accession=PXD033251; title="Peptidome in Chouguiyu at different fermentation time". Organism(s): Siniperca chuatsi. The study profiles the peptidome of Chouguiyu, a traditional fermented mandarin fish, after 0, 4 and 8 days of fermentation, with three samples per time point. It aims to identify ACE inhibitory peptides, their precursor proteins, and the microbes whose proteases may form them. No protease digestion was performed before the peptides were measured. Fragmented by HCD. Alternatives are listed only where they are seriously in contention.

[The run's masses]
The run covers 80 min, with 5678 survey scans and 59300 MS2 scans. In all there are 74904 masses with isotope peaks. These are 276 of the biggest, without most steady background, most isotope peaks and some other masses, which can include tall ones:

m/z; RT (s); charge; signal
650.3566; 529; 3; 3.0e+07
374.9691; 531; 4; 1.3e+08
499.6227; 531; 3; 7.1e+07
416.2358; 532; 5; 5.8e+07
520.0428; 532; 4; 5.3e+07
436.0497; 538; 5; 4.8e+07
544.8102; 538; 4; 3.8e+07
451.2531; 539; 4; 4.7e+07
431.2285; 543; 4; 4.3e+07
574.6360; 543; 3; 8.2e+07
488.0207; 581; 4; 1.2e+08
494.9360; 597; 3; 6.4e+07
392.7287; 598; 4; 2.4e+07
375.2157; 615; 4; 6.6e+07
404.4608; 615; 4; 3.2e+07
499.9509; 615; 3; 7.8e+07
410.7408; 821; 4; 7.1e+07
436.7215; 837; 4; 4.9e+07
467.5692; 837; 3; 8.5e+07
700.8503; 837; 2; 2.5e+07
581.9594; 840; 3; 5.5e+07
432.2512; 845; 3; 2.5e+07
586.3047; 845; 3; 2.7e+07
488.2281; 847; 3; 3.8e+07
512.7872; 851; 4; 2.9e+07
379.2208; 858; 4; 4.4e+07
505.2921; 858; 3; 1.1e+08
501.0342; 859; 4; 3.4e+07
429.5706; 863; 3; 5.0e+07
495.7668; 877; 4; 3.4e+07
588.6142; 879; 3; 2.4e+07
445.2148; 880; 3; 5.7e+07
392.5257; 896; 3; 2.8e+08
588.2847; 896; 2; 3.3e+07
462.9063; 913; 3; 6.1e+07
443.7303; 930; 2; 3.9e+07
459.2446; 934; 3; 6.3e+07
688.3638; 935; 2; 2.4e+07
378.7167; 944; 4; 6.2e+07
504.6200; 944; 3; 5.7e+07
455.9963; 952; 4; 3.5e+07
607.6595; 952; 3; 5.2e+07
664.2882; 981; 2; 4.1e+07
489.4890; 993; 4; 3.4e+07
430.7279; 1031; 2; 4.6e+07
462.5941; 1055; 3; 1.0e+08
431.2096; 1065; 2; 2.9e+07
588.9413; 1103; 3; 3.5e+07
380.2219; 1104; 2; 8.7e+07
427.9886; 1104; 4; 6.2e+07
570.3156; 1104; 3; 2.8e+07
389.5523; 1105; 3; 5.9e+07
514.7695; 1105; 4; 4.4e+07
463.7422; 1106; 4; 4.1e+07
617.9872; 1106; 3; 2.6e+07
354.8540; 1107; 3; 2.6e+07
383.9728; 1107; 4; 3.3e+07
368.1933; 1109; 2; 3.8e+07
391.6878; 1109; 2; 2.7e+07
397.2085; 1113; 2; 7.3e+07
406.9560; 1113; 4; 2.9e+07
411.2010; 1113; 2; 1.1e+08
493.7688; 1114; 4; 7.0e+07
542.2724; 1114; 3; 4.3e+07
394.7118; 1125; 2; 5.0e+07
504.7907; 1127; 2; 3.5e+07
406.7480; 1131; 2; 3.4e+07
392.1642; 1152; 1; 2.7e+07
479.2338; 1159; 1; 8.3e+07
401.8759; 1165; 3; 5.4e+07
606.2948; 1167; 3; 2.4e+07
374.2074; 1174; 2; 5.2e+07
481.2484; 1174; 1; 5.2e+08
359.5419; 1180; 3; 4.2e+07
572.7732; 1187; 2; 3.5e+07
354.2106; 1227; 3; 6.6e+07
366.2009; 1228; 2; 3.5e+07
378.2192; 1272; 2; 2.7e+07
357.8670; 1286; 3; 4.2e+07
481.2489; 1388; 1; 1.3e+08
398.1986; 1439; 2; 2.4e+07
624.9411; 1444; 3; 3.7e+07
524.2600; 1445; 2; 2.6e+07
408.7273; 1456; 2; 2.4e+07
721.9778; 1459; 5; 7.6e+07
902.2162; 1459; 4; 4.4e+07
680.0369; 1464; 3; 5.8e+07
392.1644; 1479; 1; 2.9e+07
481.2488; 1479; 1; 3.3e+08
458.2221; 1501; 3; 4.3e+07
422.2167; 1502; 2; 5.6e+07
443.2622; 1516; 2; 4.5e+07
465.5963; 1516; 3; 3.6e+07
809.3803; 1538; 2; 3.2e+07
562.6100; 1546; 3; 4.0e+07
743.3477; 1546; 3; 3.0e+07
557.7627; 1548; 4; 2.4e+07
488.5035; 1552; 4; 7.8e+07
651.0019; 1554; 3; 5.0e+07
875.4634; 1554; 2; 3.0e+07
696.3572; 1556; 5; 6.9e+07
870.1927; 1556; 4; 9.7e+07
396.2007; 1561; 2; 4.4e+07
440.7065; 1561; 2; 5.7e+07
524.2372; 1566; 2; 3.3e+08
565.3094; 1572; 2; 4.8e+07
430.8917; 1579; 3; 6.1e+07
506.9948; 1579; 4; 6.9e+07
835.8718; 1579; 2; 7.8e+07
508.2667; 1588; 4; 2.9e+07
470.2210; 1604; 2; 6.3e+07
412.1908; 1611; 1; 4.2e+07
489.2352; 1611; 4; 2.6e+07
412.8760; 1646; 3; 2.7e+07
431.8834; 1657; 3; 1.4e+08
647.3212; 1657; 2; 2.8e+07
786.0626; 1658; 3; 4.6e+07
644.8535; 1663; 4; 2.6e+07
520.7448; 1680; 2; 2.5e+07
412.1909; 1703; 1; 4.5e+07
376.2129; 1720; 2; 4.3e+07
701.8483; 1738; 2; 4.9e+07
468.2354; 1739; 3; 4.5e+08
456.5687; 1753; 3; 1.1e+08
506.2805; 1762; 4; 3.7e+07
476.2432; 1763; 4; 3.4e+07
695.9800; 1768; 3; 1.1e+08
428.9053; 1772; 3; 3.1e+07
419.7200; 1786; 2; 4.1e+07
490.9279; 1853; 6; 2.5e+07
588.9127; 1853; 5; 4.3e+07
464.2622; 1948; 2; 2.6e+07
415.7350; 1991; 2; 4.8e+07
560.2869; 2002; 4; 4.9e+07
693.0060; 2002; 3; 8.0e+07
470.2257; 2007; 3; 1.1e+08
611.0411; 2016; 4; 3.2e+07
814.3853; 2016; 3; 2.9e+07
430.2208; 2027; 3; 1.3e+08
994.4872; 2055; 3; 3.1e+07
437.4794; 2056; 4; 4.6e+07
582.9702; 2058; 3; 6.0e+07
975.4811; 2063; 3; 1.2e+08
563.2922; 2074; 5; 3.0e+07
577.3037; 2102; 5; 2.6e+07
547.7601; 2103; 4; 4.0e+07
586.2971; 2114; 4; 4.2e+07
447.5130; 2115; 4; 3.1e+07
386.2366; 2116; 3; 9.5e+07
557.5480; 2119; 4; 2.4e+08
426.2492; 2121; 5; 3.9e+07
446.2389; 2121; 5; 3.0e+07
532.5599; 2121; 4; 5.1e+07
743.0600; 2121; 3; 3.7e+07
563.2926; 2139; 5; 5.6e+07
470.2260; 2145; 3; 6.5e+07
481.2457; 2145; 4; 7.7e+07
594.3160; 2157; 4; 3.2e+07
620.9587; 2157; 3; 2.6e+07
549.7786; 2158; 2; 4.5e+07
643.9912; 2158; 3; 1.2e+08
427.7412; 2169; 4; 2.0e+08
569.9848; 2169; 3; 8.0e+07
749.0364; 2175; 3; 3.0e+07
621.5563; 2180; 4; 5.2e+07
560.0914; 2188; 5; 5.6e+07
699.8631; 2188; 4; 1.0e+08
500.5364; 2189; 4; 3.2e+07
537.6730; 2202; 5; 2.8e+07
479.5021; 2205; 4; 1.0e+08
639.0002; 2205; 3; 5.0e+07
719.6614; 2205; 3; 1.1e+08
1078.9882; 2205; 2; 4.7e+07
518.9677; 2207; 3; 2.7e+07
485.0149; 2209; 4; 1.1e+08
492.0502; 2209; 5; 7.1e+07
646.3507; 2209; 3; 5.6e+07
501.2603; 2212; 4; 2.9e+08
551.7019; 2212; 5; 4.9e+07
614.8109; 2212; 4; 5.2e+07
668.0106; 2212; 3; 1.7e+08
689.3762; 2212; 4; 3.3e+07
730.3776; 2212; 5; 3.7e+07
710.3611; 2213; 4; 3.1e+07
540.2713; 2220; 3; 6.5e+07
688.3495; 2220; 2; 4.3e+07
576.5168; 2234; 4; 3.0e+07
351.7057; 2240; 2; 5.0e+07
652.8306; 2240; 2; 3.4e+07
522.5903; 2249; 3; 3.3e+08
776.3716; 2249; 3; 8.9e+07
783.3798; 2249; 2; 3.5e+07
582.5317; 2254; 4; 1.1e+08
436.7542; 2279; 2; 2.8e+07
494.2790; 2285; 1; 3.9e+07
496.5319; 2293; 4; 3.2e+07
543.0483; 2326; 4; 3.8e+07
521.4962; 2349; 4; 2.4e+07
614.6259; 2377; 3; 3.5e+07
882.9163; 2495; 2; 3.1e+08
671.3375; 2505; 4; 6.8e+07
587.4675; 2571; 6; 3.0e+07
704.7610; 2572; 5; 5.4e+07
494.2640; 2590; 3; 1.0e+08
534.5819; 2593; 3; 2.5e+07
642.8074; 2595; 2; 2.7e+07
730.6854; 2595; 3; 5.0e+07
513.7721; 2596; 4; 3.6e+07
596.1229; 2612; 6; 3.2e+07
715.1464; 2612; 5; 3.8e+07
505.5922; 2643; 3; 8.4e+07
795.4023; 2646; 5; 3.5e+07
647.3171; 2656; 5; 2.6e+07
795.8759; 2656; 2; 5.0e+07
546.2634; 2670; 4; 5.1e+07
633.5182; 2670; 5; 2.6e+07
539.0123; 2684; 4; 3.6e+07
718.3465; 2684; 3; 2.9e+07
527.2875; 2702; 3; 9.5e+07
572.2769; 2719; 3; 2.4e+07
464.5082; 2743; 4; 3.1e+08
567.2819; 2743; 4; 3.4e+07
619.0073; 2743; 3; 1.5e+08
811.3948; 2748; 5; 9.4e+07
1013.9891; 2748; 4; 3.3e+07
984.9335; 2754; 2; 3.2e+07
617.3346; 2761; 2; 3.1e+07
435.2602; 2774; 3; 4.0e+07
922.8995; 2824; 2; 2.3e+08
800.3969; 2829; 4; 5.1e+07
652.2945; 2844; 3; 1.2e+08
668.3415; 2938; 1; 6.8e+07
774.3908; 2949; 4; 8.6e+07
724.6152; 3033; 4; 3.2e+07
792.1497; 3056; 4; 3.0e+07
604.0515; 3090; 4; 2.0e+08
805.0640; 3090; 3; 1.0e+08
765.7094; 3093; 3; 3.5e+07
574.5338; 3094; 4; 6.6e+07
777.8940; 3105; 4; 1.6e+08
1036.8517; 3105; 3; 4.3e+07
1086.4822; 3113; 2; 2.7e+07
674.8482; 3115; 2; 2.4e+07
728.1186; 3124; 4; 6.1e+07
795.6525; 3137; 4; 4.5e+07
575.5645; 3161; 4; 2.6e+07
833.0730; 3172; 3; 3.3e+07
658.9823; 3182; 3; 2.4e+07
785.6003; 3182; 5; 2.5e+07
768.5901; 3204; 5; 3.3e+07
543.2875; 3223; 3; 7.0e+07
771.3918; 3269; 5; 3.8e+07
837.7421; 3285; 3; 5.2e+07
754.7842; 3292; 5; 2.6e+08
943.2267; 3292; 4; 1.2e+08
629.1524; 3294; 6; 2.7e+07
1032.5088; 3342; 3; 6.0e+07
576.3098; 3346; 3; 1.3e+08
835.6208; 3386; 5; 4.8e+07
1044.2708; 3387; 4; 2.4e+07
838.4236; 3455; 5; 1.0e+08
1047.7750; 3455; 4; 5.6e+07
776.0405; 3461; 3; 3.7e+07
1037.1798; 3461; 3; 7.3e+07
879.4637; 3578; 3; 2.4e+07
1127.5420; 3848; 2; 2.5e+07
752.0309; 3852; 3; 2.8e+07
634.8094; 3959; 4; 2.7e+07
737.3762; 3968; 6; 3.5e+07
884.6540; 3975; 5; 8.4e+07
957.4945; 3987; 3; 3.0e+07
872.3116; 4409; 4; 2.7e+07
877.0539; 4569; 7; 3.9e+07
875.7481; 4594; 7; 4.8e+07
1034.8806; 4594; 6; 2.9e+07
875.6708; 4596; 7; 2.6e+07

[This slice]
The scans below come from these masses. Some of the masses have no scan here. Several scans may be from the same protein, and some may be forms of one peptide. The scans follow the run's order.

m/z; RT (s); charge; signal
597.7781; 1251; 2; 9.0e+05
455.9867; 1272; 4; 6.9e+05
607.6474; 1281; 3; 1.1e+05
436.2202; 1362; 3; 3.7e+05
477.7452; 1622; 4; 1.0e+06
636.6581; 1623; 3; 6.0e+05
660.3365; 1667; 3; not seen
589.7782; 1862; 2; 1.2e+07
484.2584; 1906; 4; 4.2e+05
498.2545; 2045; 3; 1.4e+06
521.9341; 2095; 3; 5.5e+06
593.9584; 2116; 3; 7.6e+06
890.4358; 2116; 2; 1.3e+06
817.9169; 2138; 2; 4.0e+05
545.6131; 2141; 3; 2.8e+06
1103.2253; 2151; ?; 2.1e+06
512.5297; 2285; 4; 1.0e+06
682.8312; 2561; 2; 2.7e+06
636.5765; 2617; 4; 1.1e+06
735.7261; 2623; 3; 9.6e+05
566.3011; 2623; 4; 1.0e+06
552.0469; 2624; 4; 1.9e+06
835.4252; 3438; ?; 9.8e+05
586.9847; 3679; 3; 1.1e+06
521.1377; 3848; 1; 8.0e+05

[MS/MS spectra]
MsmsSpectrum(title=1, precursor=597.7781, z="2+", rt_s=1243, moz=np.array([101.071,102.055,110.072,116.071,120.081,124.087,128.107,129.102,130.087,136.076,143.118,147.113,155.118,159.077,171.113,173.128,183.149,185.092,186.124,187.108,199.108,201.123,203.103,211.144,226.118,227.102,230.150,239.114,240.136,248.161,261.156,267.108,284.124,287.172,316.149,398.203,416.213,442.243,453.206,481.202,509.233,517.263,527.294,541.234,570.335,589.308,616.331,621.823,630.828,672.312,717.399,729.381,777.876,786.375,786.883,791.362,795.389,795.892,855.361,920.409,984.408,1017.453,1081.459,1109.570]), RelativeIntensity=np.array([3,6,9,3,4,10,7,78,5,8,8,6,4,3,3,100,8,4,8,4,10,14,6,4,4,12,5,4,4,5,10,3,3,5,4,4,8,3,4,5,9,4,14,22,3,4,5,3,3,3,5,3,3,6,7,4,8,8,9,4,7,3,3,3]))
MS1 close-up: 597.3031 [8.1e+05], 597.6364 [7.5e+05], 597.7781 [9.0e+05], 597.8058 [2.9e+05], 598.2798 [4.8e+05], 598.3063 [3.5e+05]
Proposed peptide: IPEGQFM(+15.99)DNK
Probability correct: 90%
Source protein: Fast skeletal muscle myosin heavy chain isoform 3 (G0YU50, Siniperca chuatsi)
Interpreted peaks:
101.071 → Imm-Q
102.055 → Imm-E
120.081 → Imm-F
129.102 → y1-H2O
130.087 → y1-NH3
147.113 → y1
183.149 → a2
211.144 → b2
261.156 → y2
509.233 → y9-CH4SO++
541.234 → y9++
791.362 → y7-CH4SO
855.361 → y7
920.409 → y8-CH4SO
984.408 → y8
1081.459 → y9

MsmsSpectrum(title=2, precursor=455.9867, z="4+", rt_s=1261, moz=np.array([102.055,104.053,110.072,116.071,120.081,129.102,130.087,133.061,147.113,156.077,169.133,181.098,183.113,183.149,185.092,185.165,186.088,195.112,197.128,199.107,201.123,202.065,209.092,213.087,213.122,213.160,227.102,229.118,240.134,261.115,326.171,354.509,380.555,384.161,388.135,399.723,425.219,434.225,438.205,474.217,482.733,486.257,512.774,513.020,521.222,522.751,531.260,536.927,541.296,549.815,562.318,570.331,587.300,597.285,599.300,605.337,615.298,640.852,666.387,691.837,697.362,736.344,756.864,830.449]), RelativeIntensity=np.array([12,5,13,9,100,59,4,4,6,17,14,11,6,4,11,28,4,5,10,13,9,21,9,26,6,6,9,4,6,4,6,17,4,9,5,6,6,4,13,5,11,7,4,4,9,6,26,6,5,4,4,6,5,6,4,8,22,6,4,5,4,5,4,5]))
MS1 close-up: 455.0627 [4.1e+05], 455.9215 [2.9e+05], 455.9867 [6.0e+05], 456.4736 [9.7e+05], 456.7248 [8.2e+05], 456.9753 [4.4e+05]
Proposed peptide: VIPEGQFMDNKKASEK
Probability correct: 90%
Source protein: Fast skeletal muscle myosin heavy chain isoform 3 (G0YU50, Siniperca chuatsi)
Interpreted peaks:
102.055 → Imm-E
104.053 → Imm-M
120.081 → Imm-F
129.102 → y1-H2O
130.087 → y1-NH3
147.113 → y1
185.165 → a2
213.160 → b2
434.225 → y4
536.927 → y14+++
562.318 → y5
599.300 → y10++
691.837 → y12++
Looks chimeric with: KVEEEFPDLSKHNNH (4+), giving y1 156.077, y3 384.161, b4 486.257, y4 521.222, b5 615.298, y6 736.344

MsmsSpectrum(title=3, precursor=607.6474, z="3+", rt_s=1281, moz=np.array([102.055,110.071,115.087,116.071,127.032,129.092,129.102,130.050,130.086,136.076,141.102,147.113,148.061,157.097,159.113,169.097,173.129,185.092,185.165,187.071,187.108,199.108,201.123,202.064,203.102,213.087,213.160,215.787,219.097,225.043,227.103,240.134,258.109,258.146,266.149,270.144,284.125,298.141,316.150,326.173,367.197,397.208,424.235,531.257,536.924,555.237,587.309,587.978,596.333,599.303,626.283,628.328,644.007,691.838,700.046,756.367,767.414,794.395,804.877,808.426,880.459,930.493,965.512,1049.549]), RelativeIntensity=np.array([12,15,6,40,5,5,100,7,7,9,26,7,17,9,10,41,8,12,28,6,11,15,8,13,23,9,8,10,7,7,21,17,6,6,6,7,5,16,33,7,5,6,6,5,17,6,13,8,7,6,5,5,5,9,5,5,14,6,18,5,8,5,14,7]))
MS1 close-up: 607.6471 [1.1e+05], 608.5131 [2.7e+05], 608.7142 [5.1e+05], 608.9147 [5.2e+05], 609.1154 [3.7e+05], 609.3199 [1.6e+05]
The same neutral mass as scan 2, at another charge and at about the same time. Shared peaks include that scan's b2, y1, y10++, y12++ and y14+++.
Proposed peptide: VIPEGQFMDNKKASEK
Probability correct: 90%
Source protein: Fast skeletal muscle myosin heavy chain isoform 3 (G0YU50, Siniperca chuatsi)
Interpreted peaks:
102.055 → Imm-E
129.102 → y1-H2O
130.086 → y1-NH3
147.113 → y1
185.165 → a2
213.160 → b2
258.146 → y2-H2O
536.924 → y14+++
599.303 → y10++
691.838 → y12++
756.367 → y13++
804.877 → y14++

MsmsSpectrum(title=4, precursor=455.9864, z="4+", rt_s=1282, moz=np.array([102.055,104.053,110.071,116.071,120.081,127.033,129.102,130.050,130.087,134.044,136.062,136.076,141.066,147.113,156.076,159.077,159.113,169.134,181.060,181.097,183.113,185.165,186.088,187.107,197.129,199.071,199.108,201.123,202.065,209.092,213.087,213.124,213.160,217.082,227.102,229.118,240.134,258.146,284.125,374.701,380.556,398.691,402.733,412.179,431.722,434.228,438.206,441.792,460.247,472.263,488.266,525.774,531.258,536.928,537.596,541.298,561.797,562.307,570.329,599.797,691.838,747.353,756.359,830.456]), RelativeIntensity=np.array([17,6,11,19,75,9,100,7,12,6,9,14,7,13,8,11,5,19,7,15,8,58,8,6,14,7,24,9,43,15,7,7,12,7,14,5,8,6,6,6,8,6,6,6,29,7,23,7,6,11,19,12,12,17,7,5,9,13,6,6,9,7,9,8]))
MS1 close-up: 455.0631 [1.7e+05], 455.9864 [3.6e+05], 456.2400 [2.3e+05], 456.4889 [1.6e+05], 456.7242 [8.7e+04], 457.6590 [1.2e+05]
The same precursor as scan 2 and at about the same time. Recurring here: that scan's b2, y1, y4, y12++ and y14+++.
Proposed peptide: VIPEGQFMDNKKASEK
Probability correct: 99%
Source protein: Fast skeletal muscle myosin heavy chain isoform 3 (G0YU50, Siniperca chuatsi)
Interpreted peaks:
102.055 → Imm-E
104.053 → Imm-M
120.081 → Imm-F
129.102 → y1-H2O
130.087 → y1-NH3
147.113 → y1
185.165 → a2
213.160 → b2
258.146 → y2-H2O
284.125 → internal PEG
402.733 → y7++
434.228 → y4
460.247 → y8++
525.774 → y9++
536.928 → y14+++
691.838 → y12++
747.353 → y13-H2O++
756.359 → y13++

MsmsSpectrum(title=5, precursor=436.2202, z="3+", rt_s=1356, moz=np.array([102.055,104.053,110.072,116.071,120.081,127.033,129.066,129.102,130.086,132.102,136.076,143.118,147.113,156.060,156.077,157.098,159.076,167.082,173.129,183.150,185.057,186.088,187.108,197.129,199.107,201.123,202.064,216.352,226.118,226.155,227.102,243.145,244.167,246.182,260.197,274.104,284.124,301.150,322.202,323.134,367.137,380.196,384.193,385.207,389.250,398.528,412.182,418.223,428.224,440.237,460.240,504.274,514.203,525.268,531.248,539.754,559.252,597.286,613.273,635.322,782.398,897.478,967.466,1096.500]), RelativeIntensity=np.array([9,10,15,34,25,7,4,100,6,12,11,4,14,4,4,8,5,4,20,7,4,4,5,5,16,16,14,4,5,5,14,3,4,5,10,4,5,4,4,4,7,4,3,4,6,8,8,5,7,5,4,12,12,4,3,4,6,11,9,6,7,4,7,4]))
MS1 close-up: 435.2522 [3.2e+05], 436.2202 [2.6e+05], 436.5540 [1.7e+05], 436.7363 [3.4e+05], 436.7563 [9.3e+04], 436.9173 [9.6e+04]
Against scan 1, this peptide measures about 112.10 Da heavier. Recurring here: that scan's y1. Moved by the same mass, divided by the ion's charge: scan 1's y7 to 967.466 (y8 here), y8 to 1096.500 (y9 here), y9++ to 597.286 (y10++ here).
Proposed peptide: IPEGQFMDNKK
Probability correct: 99%
Source protein: Fast skeletal muscle myosin heavy chain isoform 3 (G0YU50, Siniperca chuatsi)
Interpreted peaks:
102.055 → Imm-E
104.053 → Imm-M
120.081 → Imm-F
129.102 → y1-H2O
130.086 → y1-NH3
147.113 → y1
183.150 → a2
284.124 → internal PEG
389.250 → y3
398.528 → y10+++
412.182 → internal PEGQ
504.274 → y4
525.268 → b5
539.754 → y9-H2O++
559.252 → internal PEGQF
597.286 → y10++
635.322 → y5
782.398 → y6
967.466 → y8
1096.500 → y9

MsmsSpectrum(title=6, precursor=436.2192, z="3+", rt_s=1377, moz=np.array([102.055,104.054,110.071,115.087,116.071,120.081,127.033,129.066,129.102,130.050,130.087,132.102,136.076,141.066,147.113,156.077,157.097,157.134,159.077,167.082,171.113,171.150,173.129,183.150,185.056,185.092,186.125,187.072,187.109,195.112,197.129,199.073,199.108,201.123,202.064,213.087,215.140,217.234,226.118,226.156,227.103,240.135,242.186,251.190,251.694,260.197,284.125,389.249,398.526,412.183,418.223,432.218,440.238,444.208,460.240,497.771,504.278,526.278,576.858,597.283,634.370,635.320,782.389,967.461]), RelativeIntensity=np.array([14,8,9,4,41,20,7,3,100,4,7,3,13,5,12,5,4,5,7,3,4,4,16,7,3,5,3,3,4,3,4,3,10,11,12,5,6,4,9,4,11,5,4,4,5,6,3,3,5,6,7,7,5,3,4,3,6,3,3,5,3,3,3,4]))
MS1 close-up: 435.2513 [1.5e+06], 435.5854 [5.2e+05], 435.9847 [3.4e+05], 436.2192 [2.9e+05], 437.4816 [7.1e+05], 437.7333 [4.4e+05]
The same precursor as scan 5 and at about the same time. The peaks in common include scan 5's y1, y3, y4, y5, y6, y8, y10++ and y10+++.
Proposed peptide: IPEGQFMDNKK
Probability correct: 99%
Source protein: Fast skeletal muscle myosin heavy chain isoform 3 (G0YU50, Siniperca chuatsi)
Interpreted peaks:
102.055 → Imm-E
104.054 → Imm-M
120.081 → Imm-F
129.102 → y1-H2O
130.087 → y1-NH3
147.113 → y1
183.150 → a2
389.249 → y3
398.526 → y10+++
504.278 → y4
597.283 → y10++
635.320 → y5
782.389 → y6
967.461 → y8

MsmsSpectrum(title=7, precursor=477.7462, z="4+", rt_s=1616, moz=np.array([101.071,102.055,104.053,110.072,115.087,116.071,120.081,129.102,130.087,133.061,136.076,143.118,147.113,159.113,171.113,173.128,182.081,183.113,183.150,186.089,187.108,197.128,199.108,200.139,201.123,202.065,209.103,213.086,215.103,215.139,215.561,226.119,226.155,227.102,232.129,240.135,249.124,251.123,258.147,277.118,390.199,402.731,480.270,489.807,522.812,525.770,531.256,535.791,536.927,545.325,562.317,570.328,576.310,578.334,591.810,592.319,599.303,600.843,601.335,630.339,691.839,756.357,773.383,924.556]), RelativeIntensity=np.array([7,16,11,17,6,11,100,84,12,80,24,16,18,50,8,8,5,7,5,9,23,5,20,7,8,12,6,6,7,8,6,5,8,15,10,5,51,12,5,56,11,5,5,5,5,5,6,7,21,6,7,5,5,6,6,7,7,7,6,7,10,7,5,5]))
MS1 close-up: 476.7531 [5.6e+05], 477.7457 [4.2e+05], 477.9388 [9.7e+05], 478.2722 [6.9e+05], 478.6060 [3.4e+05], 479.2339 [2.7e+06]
Compared with scan 3, this peptide measures about 87.04 Da heavier. Recurring here: scan 3's y1, y10++, y12++, y13++ and y14+++.
Proposed peptide: SVIPEGQFMDNKKASEK
Probability correct: 99%
Source protein: Fast skeletal muscle myosin heavy chain isoform 3 (G0YU50, Siniperca chuatsi)
Interpreted peaks:
101.071 → Imm-Q
102.055 → Imm-E
104.053 → Imm-M
120.081 → Imm-F
129.102 → y1-H2O
130.087 → y1-NH3
147.113 → y1
159.113 → a2
187.108 → b2
209.103 → y4-NH3++
258.147 → y2-H2O
402.731 → y7++
525.770 → y9++
536.927 → y14+++
562.317 → y5
599.303 → y10++
691.839 → y12++
756.357 → y13++
773.383 → b14++

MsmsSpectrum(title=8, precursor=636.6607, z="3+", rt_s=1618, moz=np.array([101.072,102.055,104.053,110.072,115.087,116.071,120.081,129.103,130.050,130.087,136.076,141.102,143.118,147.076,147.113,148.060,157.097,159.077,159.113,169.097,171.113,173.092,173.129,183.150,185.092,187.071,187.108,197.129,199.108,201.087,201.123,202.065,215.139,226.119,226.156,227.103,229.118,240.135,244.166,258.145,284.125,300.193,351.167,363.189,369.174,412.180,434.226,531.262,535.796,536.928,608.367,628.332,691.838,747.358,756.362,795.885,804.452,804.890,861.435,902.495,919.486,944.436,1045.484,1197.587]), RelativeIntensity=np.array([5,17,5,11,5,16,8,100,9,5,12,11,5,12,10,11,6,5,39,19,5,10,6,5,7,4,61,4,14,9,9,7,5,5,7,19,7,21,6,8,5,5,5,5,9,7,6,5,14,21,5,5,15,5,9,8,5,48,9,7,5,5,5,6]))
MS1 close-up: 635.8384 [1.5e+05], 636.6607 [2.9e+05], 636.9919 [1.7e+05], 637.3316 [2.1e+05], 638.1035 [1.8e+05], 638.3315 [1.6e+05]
The same neutral mass as scan 7, in a different charge state and at about the same time. The peaks in common include scan 7's b2, y1, y12++, y13++ and y14+++.
Proposed peptide: SVIPEGQFMDNKKASEK
Probability correct: 90%
Source protein: Fast skeletal muscle myosin heavy chain isoform 3 (G0YU50, Siniperca chuatsi)
Interpreted peaks:
101.072 → Imm-Q
102.055 → Imm-E
104.053 → Imm-M
120.081 → Imm-F
129.103 → y1-H2O
130.087 → y1-NH3
147.113 → y1
159.113 → a2
169.097 → b2-H2O
173.092 → y3-H2O++
187.108 → b2
258.145 → y2-H2O
284.125 → internal PEG
300.193 → b3
363.189 → y3
412.180 → internal PEGQ
434.226 → y4
536.928 → y14+++
691.838 → y12++
747.358 → y13-H2O++
756.362 → y13++
795.885 → y14-H2O++
804.452 → y7
804.890 → y14++
861.435 → y15++
919.486 → y8
1197.587 → y10

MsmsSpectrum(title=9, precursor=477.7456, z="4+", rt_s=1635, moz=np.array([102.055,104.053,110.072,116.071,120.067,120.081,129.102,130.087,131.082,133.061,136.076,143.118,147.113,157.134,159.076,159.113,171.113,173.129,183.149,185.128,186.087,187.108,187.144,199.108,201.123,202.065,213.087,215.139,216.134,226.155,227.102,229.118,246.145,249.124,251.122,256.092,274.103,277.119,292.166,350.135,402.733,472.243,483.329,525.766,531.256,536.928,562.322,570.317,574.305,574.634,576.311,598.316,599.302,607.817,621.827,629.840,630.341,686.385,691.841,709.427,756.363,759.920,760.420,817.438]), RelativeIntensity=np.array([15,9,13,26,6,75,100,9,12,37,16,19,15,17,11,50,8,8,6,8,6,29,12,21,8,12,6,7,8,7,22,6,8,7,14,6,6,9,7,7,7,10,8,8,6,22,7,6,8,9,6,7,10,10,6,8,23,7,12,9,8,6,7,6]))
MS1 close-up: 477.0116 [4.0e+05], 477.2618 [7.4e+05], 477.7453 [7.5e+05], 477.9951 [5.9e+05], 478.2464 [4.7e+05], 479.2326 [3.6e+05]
Same precursor as scan 7 and at about the same time. Shared peaks include that scan's y1, y5, y7++, y9++, y10++, y12++, y13++ and y14+++.
Proposed peptide: SVIPEGQFMDNKKASEK
Probability correct: 99%
Source protein: Fast skeletal muscle myosin heavy chain isoform 3 (G0YU50, Siniperca chuatsi)
Interpreted peaks:
102.055 → Imm-E
104.053 → Imm-M
120.081 → Imm-F
129.102 → y1-H2O
130.087 → y1-NH3
147.113 → y1
159.113 → a2
187.108 → b2
402.733 → y7++
525.766 → y9++
536.928 → y14+++
562.322 → y5
599.302 → y10++
691.841 → y12++
756.363 → y13++

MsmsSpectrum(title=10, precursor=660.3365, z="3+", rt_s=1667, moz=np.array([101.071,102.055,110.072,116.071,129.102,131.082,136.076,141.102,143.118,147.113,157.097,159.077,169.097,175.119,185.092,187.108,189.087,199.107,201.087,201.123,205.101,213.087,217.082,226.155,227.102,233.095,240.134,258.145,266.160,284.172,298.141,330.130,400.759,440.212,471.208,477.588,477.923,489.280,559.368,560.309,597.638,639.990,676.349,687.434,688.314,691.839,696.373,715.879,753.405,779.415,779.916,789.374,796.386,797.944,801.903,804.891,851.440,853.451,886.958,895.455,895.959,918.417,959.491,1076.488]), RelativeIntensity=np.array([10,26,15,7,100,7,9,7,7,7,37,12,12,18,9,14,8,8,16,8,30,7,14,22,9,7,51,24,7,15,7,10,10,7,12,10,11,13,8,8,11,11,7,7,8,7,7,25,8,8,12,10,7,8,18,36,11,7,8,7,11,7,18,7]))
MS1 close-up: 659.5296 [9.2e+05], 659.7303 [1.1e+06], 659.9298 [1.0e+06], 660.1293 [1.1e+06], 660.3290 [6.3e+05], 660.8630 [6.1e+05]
Compared with scan 8, the neutral mass is about 71.03 Da heavier. Shared peaks include scan 8's y1, y12++ and y14++.
Proposed peptide: ASVIPEGQFMDNKKASEK
Probability correct: 90%
Source protein: Fast skeletal muscle myosin heavy chain isoform 3 (G0YU50, Siniperca chuatsi)
Interpreted peaks:
101.071 → Imm-Q
102.055 → Imm-E
129.102 → y1-H2O
131.082 → a2
147.113 → y1
159.077 → b2
240.134 → b3-H2O
258.145 → b3
691.839 → y12++
804.891 → y14++

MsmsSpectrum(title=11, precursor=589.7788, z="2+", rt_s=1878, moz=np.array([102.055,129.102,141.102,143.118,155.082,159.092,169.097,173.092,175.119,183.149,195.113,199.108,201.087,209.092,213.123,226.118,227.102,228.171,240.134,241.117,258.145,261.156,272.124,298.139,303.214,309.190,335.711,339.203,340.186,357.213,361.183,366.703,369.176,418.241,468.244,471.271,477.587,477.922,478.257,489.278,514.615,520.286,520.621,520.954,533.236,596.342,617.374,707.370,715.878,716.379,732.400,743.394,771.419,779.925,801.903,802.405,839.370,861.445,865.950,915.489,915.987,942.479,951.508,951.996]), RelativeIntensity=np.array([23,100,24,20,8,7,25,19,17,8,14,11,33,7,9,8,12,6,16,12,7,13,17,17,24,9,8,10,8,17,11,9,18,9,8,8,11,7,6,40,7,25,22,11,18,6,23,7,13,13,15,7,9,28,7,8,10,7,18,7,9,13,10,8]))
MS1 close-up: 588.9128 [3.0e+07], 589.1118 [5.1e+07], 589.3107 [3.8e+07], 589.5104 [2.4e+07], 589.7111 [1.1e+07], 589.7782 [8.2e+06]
Compared with scan 1, this peptide measures about 16.00 Da lighter. Recurring here: scan 1's y2. Shifted by that mass, divided by the ion's charge: scan 1's y7 to 839.370, y9++ to 533.236.
Proposed peptide: IPEGQFMDNK
Probability correct: 90%
Source protein: Fast skeletal muscle myosin heavy chain isoform 3 (G0YU50, Siniperca chuatsi)
Interpreted peaks:
102.055 → Imm-E
129.102 → y1-H2O
183.149 → a2
261.156 → y2
340.186 → b3
533.236 → y9++
839.370 → y7

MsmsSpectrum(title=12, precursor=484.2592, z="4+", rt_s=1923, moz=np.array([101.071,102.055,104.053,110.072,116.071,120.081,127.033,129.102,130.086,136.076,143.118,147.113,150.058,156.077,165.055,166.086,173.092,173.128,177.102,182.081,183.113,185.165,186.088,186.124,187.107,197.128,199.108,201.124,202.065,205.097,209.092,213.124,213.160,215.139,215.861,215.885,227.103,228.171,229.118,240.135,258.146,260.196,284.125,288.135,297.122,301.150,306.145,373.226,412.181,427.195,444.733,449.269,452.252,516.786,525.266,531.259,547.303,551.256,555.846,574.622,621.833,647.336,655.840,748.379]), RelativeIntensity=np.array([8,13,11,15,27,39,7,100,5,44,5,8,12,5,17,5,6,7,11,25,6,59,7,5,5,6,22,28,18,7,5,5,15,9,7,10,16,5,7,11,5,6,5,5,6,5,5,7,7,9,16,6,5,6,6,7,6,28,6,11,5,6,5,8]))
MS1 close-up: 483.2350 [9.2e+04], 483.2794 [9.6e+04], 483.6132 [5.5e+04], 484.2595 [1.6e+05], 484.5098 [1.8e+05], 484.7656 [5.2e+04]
Compared with scan 3, the neutral mass is about 113.09 Da heavier. Shared peaks include scan 3's b2. Moved by the same mass, divided by the ion's charge: that scan's y1 to 260.196 (y2 here), y10++ to 655.840 (y11++ here), y12++ to 748.379 (y13++ here), y14+++ to 574.622 (y15+++ here).
Proposed peptide: VIPEGQFMDNKKASEKL
Probability correct: 85%
Close rivals: another sequence or form 15%
Source protein: Fast skeletal muscle myosin heavy chain isoform 3 (G0YU50, Siniperca chuatsi)
Interpreted peaks:
101.071 → Imm-Q
102.055 → Imm-E
104.053 → Imm-M
120.081 → Imm-F
185.165 → a2
213.160 → b2
260.196 → y2
284.125 → internal PEG
412.181 → internal PEGQ
516.786 → y9++
547.303 → y5
574.622 → y15+++
655.840 → y11++
748.379 → y13++

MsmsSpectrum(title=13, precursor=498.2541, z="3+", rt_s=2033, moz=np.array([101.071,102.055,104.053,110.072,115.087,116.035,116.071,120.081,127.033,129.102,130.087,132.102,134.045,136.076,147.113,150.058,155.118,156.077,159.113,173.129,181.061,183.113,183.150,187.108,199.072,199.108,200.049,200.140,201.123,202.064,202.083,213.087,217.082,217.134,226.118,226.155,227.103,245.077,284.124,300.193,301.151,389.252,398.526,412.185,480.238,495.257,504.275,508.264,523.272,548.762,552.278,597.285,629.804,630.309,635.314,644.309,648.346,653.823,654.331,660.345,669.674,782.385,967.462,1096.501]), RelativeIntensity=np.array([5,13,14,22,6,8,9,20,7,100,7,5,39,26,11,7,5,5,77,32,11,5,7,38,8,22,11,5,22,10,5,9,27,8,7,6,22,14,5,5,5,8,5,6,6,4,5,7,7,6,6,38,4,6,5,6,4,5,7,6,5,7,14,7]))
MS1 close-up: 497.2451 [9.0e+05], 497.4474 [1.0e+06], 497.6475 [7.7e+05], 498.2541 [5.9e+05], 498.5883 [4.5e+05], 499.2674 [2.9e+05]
Against scan 5, the neutral mass is about 186.10 Da heavier. The peaks in common include that scan's y3, y4, y5, y6, y8, y9, y10++ and y10+++.
Proposed peptide: SVIPEGQFMDNKK
Probability correct: 99%
Source protein: Fast skeletal muscle myosin heavy chain isoform 3 (G0YU50, Siniperca chuatsi)
Interpreted peaks:
101.071 → Imm-Q
102.055 → Imm-E
104.053 → Imm-M
120.081 → Imm-F
129.102 → y1-H2O
130.087 → y1-NH3
147.113 → y1
159.113 → a2
187.108 → b2
284.124 → internal PEG
300.193 → b3
389.252 → y3
398.526 → y10+++
412.185 → internal PEGQ
504.275 → y4
548.762 → y9++
597.285 → y10++
635.314 → y5
653.823 → y11++
782.385 → y6
967.462 → y8
1096.501 → y9

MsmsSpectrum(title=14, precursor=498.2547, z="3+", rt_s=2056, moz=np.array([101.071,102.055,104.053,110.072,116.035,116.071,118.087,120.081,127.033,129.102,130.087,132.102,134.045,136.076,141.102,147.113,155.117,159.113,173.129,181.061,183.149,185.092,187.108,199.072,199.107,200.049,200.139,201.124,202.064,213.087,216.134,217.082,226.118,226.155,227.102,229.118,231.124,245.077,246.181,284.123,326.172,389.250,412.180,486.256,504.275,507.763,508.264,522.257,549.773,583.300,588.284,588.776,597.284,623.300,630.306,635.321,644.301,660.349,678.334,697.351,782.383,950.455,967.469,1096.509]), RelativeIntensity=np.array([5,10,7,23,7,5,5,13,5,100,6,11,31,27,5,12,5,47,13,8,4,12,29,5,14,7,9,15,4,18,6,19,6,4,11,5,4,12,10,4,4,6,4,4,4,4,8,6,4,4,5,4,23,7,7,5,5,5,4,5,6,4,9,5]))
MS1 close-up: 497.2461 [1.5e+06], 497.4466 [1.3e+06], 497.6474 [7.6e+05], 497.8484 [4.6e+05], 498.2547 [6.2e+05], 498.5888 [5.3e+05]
Same precursor as scan 13 and at about the same time. Shared peaks include scan 13's y1, y3, y4, y5, y6, y8, y9 and y10++.
Proposed peptide: SVIPEGQFMDNKK
Probability correct: 99%
Source protein: Fast skeletal muscle myosin heavy chain isoform 3 (G0YU50, Siniperca chuatsi)
Interpreted peaks:
101.071 → Imm-Q
102.055 → Imm-E
104.053 → Imm-M
120.081 → Imm-F
129.102 → y1-H2O
130.087 → y1-NH3
147.113 → y1
159.113 → a2
187.108 → b2
284.123 → internal PEG
389.250 → y3
412.180 → internal PEGQ
504.275 → y4
583.300 → b6
588.284 → y10-H2O++
588.776 → y10-NH3++
597.284 → y10++
635.321 → y5
782.383 → y6
950.455 → y8-NH3
967.469 → y8
1096.509 → y9

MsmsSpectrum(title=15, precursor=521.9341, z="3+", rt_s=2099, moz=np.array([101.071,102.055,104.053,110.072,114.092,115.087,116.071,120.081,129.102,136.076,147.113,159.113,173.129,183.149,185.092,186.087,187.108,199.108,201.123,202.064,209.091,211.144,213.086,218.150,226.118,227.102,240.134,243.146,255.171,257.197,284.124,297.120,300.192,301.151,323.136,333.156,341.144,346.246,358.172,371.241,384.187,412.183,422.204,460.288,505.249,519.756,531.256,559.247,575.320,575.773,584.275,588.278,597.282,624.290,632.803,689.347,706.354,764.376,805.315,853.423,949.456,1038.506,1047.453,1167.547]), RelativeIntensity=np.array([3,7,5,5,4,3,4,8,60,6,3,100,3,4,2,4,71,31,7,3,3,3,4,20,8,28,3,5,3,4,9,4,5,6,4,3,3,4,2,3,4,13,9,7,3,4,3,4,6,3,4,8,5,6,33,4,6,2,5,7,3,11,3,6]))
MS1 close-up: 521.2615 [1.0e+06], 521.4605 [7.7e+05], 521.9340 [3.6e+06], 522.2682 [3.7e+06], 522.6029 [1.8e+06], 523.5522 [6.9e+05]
Relative to scan 14, this peptide measures about 71.04 Da heavier. The peaks in common include scan 14's b2. Shifted by that mass: scan 14's y1 to 218.150 (y2 here), y3 to 460.288 (y4 here), y4 to 575.320 (y5 here), y5 to 706.354 (y6 here), y6 to 853.423 (y7 here).
Proposed peptide: SVIPEGQFMDNKKA
Probability correct: 99%
Source protein: Fast skeletal muscle myosin heavy chain isoform 3 (G0YU50, Siniperca chuatsi)
Interpreted peaks:
101.071 → Imm-Q
102.055 → Imm-E
104.053 → Imm-M
120.081 → Imm-F
159.113 → a2
183.149 → internal IP-CO
186.087 → internal GQ
187.108 → b2
199.108 → internal PE-CO
201.123 → y2-NH3
209.091 → internal PE-H2O
211.144 → internal IP
218.150 → y2
227.102 → internal PE
243.146 → internal NK
257.197 → internal KK
284.124 → internal PEG
300.192 → b3
333.156 → internal GQF
346.246 → y3
358.172 → internal DNK
371.241 → internal NKK
412.183 → internal PEGQ
422.204 → y11+++
460.288 → y4
519.756 → y9++
575.320 → y5
584.275 → y10++
624.290 → y11-NH3++
632.803 → y11++
689.347 → y12++
706.354 → y6
853.423 → y7
1038.506 → y9
1167.547 → y10

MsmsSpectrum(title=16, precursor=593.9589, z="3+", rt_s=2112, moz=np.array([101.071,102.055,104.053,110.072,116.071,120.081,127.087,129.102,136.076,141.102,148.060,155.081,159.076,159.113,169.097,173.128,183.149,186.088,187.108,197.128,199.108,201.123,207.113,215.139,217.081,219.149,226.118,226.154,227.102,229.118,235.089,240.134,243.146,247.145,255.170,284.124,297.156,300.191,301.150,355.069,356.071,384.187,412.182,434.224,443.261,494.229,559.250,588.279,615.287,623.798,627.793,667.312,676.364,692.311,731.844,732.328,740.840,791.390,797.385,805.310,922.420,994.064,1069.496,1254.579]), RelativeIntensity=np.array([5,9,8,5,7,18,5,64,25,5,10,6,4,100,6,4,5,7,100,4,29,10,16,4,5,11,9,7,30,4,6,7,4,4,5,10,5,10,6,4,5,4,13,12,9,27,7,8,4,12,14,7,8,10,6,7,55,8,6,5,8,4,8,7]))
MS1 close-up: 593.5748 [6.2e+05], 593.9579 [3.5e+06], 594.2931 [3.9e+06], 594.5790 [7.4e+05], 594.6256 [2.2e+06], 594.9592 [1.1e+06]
Against scan 9, this peptide measures about 128.10 Da lighter. Shared peaks include scan 9's b2. Shifted by that mass, divided by the ion's charge: scan 9's y5 to 434.224 (y4 here), y12++ to 627.793 (y11++ here), y13++ to 692.311 (y12++ here), y14+++ to 494.229 (y13+++ here).
Proposed peptide: SVIPEGQFMDNKKASE
Probability correct: 99%
Source protein: Fast skeletal muscle myosin heavy chain isoform 3 (G0YU50, Siniperca chuatsi)
Interpreted peaks:
101.071 → Imm-Q
102.055 → Imm-E
104.053 → Imm-M
120.081 → Imm-F
148.060 → y1
159.076 → internal AS
159.113 → a2
169.097 → b2-H2O
186.088 → internal GQ
187.108 → b2
199.108 → internal PE-CO
217.081 → y2-H2O
227.102 → internal PE
243.146 → internal NK
284.124 → internal PEG
300.191 → b3
412.182 → internal PEGQ
434.224 → y4
494.229 → y13+++
559.250 → internal PEGQF
588.279 → p-NH3+++
627.793 → y11++
676.364 → y6
692.311 → y12++
732.328 → y13-NH3++
740.840 → y13++
791.390 → y7
797.385 → y14++
1069.496 → y9
1254.579 → y11

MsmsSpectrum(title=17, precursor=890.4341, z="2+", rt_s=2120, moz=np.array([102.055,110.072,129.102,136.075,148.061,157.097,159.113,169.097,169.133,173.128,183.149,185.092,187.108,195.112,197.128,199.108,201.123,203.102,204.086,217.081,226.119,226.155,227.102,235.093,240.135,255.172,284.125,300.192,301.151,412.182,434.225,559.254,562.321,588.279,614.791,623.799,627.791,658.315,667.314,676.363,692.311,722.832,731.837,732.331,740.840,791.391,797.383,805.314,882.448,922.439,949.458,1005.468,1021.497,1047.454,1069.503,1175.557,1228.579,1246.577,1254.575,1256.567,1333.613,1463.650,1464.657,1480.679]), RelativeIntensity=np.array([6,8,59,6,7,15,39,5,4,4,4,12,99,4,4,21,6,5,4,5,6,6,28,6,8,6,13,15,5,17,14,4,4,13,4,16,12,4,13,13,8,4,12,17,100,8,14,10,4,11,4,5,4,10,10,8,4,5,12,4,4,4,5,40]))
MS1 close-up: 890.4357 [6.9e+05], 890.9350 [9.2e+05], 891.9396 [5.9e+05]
Same neutral mass as scan 16, at another charge and at about the same time. The peaks in common include that scan's y6, y7, y9, y11, y11++, y12++, y13++ and y14++.
Proposed peptide: SVIPEGQFMDNKKASE
Probability correct: 99%
Source protein: Fast skeletal muscle myosin heavy chain isoform 3 (G0YU50, Siniperca chuatsi)
Interpreted peaks:
102.055 → Imm-E
148.061 → y1
159.113 → a2
169.097 → b2-H2O
187.108 → b2
199.108 → internal PE-CO
217.081 → y2-H2O
227.102 → internal PE
235.093 → y2
284.125 → internal PEG
300.192 → b3
412.182 → internal PEGQ
434.225 → y4
559.254 → internal PEGQF
562.321 → y5
627.791 → y11++
676.363 → y6
692.311 → y12++
731.837 → y13-H2O++
732.331 → y13-NH3++
740.840 → y13++
791.391 → y7
797.383 → y14++
922.439 → y8
1069.503 → y9
1254.575 → y11
1463.650 → y13-NH3
1464.657 → y13-NH3 isotope
1480.679 → y13

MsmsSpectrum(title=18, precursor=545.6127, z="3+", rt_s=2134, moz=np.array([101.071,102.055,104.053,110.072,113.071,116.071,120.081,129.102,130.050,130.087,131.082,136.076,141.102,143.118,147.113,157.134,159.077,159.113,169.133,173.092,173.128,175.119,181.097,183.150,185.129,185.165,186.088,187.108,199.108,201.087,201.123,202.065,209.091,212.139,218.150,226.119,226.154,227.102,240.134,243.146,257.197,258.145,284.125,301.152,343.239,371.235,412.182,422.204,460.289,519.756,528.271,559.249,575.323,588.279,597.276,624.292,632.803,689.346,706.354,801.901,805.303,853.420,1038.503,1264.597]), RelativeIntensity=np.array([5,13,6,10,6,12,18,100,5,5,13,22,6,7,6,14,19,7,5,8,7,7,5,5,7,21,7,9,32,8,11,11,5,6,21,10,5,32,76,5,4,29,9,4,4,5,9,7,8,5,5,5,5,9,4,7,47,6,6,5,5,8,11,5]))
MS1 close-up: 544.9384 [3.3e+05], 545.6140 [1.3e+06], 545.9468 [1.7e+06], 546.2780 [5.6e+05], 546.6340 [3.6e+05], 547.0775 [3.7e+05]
Against scan 15, the neutral mass is about 71.04 Da heavier. Recurring here: that scan's y4, y5, y6, y7, y9, y9++, y11++ and y12++. Moved by the same mass: that scan's b2 to 258.145 (b3 here).
Proposed peptide: ASVIPEGQFMDNKKA
Probability correct: 99%
Source protein: Fast skeletal muscle myosin heavy chain isoform 3 (G0YU50, Siniperca chuatsi)
Interpreted peaks:
101.071 → Imm-Q
102.055 → Imm-E
104.053 → Imm-M
120.081 → Imm-F
131.082 → a2
159.077 → b2
201.123 → y2-NH3
218.150 → y2
240.134 → b3-H2O
258.145 → b3
284.125 → internal PEG
412.182 → internal PEGQ
460.289 → y4
519.756 → y9++
559.249 → internal PEGQF
575.323 → y5
624.292 → y11-NH3++
632.803 → y11++
689.346 → y12++
706.354 → y6
853.420 → y7
1038.503 → y9
1264.597 → y11

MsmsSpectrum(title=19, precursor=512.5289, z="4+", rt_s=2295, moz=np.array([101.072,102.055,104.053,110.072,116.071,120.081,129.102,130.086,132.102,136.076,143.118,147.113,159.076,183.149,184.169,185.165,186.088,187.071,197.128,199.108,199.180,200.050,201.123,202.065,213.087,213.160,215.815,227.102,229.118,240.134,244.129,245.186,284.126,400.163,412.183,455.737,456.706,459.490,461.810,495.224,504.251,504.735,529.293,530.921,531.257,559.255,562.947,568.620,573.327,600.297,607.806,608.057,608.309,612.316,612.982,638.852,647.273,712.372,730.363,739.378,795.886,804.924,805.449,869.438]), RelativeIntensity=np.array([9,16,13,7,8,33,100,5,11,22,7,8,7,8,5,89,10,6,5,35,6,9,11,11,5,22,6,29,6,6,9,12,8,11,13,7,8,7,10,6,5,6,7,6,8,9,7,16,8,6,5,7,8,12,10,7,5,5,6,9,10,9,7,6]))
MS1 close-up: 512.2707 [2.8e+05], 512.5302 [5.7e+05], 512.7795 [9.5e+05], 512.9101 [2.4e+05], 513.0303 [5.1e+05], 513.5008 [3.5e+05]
Relative to scan 12, the neutral mass is about 113.08 Da heavier. Recurring here: that scan's b2. Shifted by that mass, divided by the ion's charge: scan 12's y9++ to 573.327 (y10++ here), y13++ to 804.924 (y14++ here), y15+++ to 612.316 (y16+++ here).
Proposed peptide: VIPEGQFMDNKKASEKLL
Probability correct: 90%
Source protein: Fast skeletal muscle myosin heavy chain isoform 3 (G0YU50, Siniperca chuatsi)
Interpreted peaks:
101.072 → Imm-Q
102.055 → Imm-E
104.053 → Imm-M
120.081 → Imm-F
132.102 → y1
185.165 → a2
213.160 → b2
245.186 → y2
284.126 → internal PEG
412.183 → internal PEGQ
459.490 → y16++++
559.255 → internal PEGQF
573.327 → y10++
612.316 → y16+++
638.852 → y11++
804.924 → y14++
869.438 → y15++

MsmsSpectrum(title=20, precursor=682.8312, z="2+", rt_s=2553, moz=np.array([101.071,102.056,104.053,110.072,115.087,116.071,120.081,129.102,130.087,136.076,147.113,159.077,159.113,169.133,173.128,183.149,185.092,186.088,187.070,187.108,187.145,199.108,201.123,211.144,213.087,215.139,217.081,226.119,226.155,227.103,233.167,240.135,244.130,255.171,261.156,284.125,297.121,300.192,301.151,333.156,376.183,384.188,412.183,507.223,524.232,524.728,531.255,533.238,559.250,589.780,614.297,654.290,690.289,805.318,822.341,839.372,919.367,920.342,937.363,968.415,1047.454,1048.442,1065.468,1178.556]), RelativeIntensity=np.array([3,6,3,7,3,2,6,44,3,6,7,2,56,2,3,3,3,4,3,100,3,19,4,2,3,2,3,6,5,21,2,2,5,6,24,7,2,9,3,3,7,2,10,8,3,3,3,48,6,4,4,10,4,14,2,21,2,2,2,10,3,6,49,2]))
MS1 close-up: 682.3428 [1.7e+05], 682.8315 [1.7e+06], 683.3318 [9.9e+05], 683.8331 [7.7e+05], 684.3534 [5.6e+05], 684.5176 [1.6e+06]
Relative to scan 13, the neutral mass is about 128.09 Da lighter. The peaks in common include that scan's b2, b3 and y1. Moved by the same mass: that scan's y3 to 261.156 (y2 here), y4 to 376.183 (y3 here), y5 to 507.223 (y4 here), y6 to 654.290 (y5 here), y8 to 839.372 (y7 here).
Proposed peptide: SVIPEGQFMDNK
Probability correct: 99%
Source protein: Fast skeletal muscle myosin heavy chain isoform 3 (G0YU50, Siniperca chuatsi)
Interpreted peaks:
101.071 → Imm-Q
102.056 → Imm-E
104.053 → Imm-M
120.081 → Imm-F
129.102 → y1-H2O
130.087 → y1-NH3
147.113 → y1
159.077 → internal EG-CO
159.113 → a2
183.149 → internal IP-CO
186.088 → internal GQ
187.070 → internal EG
187.108 → b2
199.108 → internal PE-CO
211.144 → internal IP
227.103 → internal PE
244.130 → y2-NH3
261.156 → y2
284.125 → internal PEG
300.192 → b3
333.156 → internal GQF
376.183 → y3
412.183 → internal PEGQ
507.223 → y4
524.232 → y9-H2O++
524.728 → y9-NH3++
533.238 → y9++
559.250 → internal PEGQF
589.780 → y10++
654.290 → y5
690.289 → internal PEGQFM
822.341 → y7-NH3
839.372 → y7
968.415 → y8
1047.454 → y9-H2O
1048.442 → y9-NH3
1065.468 → y9
1178.556 → y10

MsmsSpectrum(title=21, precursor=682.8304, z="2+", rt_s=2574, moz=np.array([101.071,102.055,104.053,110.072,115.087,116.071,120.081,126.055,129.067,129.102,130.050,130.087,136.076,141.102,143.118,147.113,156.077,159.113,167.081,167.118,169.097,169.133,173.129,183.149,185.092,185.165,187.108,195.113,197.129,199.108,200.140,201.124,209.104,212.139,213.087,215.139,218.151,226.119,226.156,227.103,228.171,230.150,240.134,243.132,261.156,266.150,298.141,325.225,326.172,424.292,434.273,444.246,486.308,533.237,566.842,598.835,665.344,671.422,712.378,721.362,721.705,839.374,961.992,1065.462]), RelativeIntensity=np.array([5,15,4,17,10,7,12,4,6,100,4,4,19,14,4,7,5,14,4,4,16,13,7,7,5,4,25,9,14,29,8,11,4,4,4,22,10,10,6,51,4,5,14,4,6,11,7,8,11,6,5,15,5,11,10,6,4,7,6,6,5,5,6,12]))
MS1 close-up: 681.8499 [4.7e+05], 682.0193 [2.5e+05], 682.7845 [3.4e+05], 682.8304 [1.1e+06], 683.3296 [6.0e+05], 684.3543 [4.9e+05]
The same precursor as scan 20 and at about the same time. Shared peaks include that scan's b2, y1, y2, y7, y9 and y9++.
Proposed peptide: SVIPEGQFMDNK
Probability correct: 90%
Source protein: Fast skeletal muscle myosin heavy chain isoform 3 (G0YU50, Siniperca chuatsi)
Interpreted peaks:
101.071 → Imm-Q
102.055 → Imm-E
104.053 → Imm-M
120.081 → Imm-F
129.102 → y1-H2O
130.087 → y1-NH3
147.113 → y1
159.113 → a2
169.097 → b2-H2O
187.108 → b2
261.156 → y2
533.237 → y9++
839.374 → y7
1065.462 → y9

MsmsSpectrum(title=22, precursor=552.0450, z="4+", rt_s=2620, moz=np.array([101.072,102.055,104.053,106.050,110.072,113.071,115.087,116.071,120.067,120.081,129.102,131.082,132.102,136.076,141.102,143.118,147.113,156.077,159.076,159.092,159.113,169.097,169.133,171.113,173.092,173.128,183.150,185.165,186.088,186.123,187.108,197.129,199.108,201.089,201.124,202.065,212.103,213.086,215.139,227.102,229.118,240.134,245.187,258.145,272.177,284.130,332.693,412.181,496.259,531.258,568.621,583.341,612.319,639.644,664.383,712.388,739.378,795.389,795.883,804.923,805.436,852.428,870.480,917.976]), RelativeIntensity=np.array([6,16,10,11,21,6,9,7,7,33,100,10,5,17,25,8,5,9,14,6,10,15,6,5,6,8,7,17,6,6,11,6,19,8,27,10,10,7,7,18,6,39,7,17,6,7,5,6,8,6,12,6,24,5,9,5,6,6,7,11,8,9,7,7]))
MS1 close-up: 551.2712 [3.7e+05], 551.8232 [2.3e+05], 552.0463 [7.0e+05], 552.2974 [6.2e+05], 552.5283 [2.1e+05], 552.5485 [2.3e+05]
Against scan 19, this peptide measures about 158.06 Da heavier. The peaks in common include that scan's y1, y2, y14++ and y16+++.
Proposed peptide: ASVIPEGQFMDNKKASEKLL
Probability correct: 90%
Source protein: Fast skeletal muscle myosin heavy chain isoform 3 (G0YU50, Siniperca chuatsi)
Interpreted peaks:
101.072 → Imm-Q
102.055 → Imm-E
104.053 → Imm-M
120.081 → Imm-F
131.082 → a2
132.102 → y1
159.076 → b2
240.134 → b3-H2O
245.187 → y2
258.145 → b3
412.181 → internal PEGQ
568.621 → b16+++
612.319 → y16+++
712.388 → y12++
804.923 → y14++
852.428 → b16++
917.976 → y16++

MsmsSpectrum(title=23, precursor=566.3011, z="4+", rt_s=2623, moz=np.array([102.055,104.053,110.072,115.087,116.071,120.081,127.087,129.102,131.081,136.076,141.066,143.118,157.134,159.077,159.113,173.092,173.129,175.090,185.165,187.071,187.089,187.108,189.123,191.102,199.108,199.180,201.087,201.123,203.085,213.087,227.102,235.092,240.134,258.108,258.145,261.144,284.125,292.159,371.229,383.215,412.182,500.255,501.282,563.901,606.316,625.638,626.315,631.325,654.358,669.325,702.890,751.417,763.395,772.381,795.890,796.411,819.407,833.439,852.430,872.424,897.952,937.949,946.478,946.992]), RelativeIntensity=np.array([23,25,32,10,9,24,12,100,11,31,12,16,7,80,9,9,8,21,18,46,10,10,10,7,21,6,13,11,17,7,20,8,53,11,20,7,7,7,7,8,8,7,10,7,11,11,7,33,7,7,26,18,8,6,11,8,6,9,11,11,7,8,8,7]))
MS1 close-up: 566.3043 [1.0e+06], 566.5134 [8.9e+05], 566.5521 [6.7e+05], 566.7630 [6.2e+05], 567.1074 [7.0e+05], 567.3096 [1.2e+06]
Against scan 22, this peptide measures about 57.02 Da heavier. The peaks in common include that scan's b2, b3 and b16++. Moved by the same mass, divided by the ion's charge: scan 22's y1 to 189.123 (y2 here), y14++ to 833.439 (y15++ here), y16++ to 946.478 (y17++ here), y16+++ to 631.325 (y17+++ here).
Proposed peptide: ASVIPEGQFMDNKKASEKLLG
Probability correct: 90%
Source protein: Fast skeletal muscle myosin heavy chain isoform 3 (G0YU50, Siniperca chuatsi)
Interpreted peaks:
102.055 → Imm-E
104.053 → Imm-M
120.081 → Imm-F
131.081 → a2
141.066 → b2-H2O
159.077 → b2
189.123 → y2
240.134 → b3-H2O
258.145 → b3
284.125 → internal PEG
371.229 → b4
412.182 → internal PEGQ
631.325 → y17+++
654.358 → b7
796.411 → y14-NH3++
833.439 → y15++
852.430 → b16++
897.952 → y16++
946.478 → y17++

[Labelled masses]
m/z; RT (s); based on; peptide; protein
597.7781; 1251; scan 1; IPEGQFM(+15.99)DNK; Fast skeletal muscle myosin heavy chain isoform 3 (G0YU50)
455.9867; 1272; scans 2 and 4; VIPEGQFMDNKKASEK; Fast skeletal muscle myosin heavy chain isoform 3 (G0YU50)
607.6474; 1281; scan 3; VIPEGQFMDNKKASEK; Fast skeletal muscle myosin heavy chain isoform 3 (G0YU50)
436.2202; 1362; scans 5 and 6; IPEGQFMDNKK; Fast skeletal muscle myosin heavy chain isoform 3 (G0YU50)
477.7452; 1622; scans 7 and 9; SVIPEGQFMDNKKASEK; Fast skeletal muscle myosin heavy chain isoform 3 (G0YU50)
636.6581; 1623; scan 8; SVIPEGQFMDNKKASEK; Fast skeletal muscle myosin heavy chain isoform 3 (G0YU50)
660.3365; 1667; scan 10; ASVIPEGQFMDNKKASEK; Fast skeletal muscle myosin heavy chain isoform 3 (G0YU50)
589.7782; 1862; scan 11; IPEGQFMDNK; Fast skeletal muscle myosin heavy chain isoform 3 (G0YU50)
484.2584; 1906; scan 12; VIPEGQFMDNKKASEKL; Fast skeletal muscle myosin heavy chain isoform 3 (G0YU50)
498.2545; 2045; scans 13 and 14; SVIPEGQFMDNKK; Fast skeletal muscle myosin heavy chain isoform 3 (G0YU50)
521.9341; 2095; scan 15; SVIPEGQFMDNKKA; Fast skeletal muscle myosin heavy chain isoform 3 (G0YU50)
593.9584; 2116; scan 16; SVIPEGQFMDNKKASE; Fast skeletal muscle myosin heavy chain isoform 3 (G0YU50)
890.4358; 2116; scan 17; SVIPEGQFMDNKKASE; Fast skeletal muscle myosin heavy chain isoform 3 (G0YU50)
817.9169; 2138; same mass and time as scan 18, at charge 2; ASVIPEGQFMDNKKA; Fast skeletal muscle myosin heavy chain isoform 3 (G0YU50)
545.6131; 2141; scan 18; ASVIPEGQFMDNKKA; Fast skeletal muscle myosin heavy chain isoform 3 (G0YU50)
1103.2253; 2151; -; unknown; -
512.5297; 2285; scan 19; VIPEGQFMDNKKASEKLL; Fast skeletal muscle myosin heavy chain isoform 3 (G0YU50)
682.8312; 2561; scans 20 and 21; SVIPEGQFMDNK; Fast skeletal muscle myosin heavy chain isoform 3 (G0YU50)
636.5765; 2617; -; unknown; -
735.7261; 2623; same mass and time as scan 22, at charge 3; ASVIPEGQFMDNKKASEKLL; Fast skeletal muscle myosin heavy chain isoform 3 (G0YU50)
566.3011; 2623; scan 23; ASVIPEGQFMDNKKASEKLLG; Fast skeletal muscle myosin heavy chain isoform 3 (G0YU50)
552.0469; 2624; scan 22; ASVIPEGQFMDNKKASEKLL; Fast skeletal muscle myosin heavy chain isoform 3 (G0YU50)
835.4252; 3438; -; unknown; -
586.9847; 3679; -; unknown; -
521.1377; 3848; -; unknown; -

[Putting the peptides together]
- Scans 1, 2, 3, 4, 5, 6, 7, 8, 9, 10, 11, 12, 13, 14, 15, 16, 17, 18, 19, 20, 21, 22 and 23: 14 peptides of Fast skeletal muscle myosin heavy chain isoform 3 (G0YU50, Siniperca chuatsi). These scans cover residues 730-750 of its 1937 residues.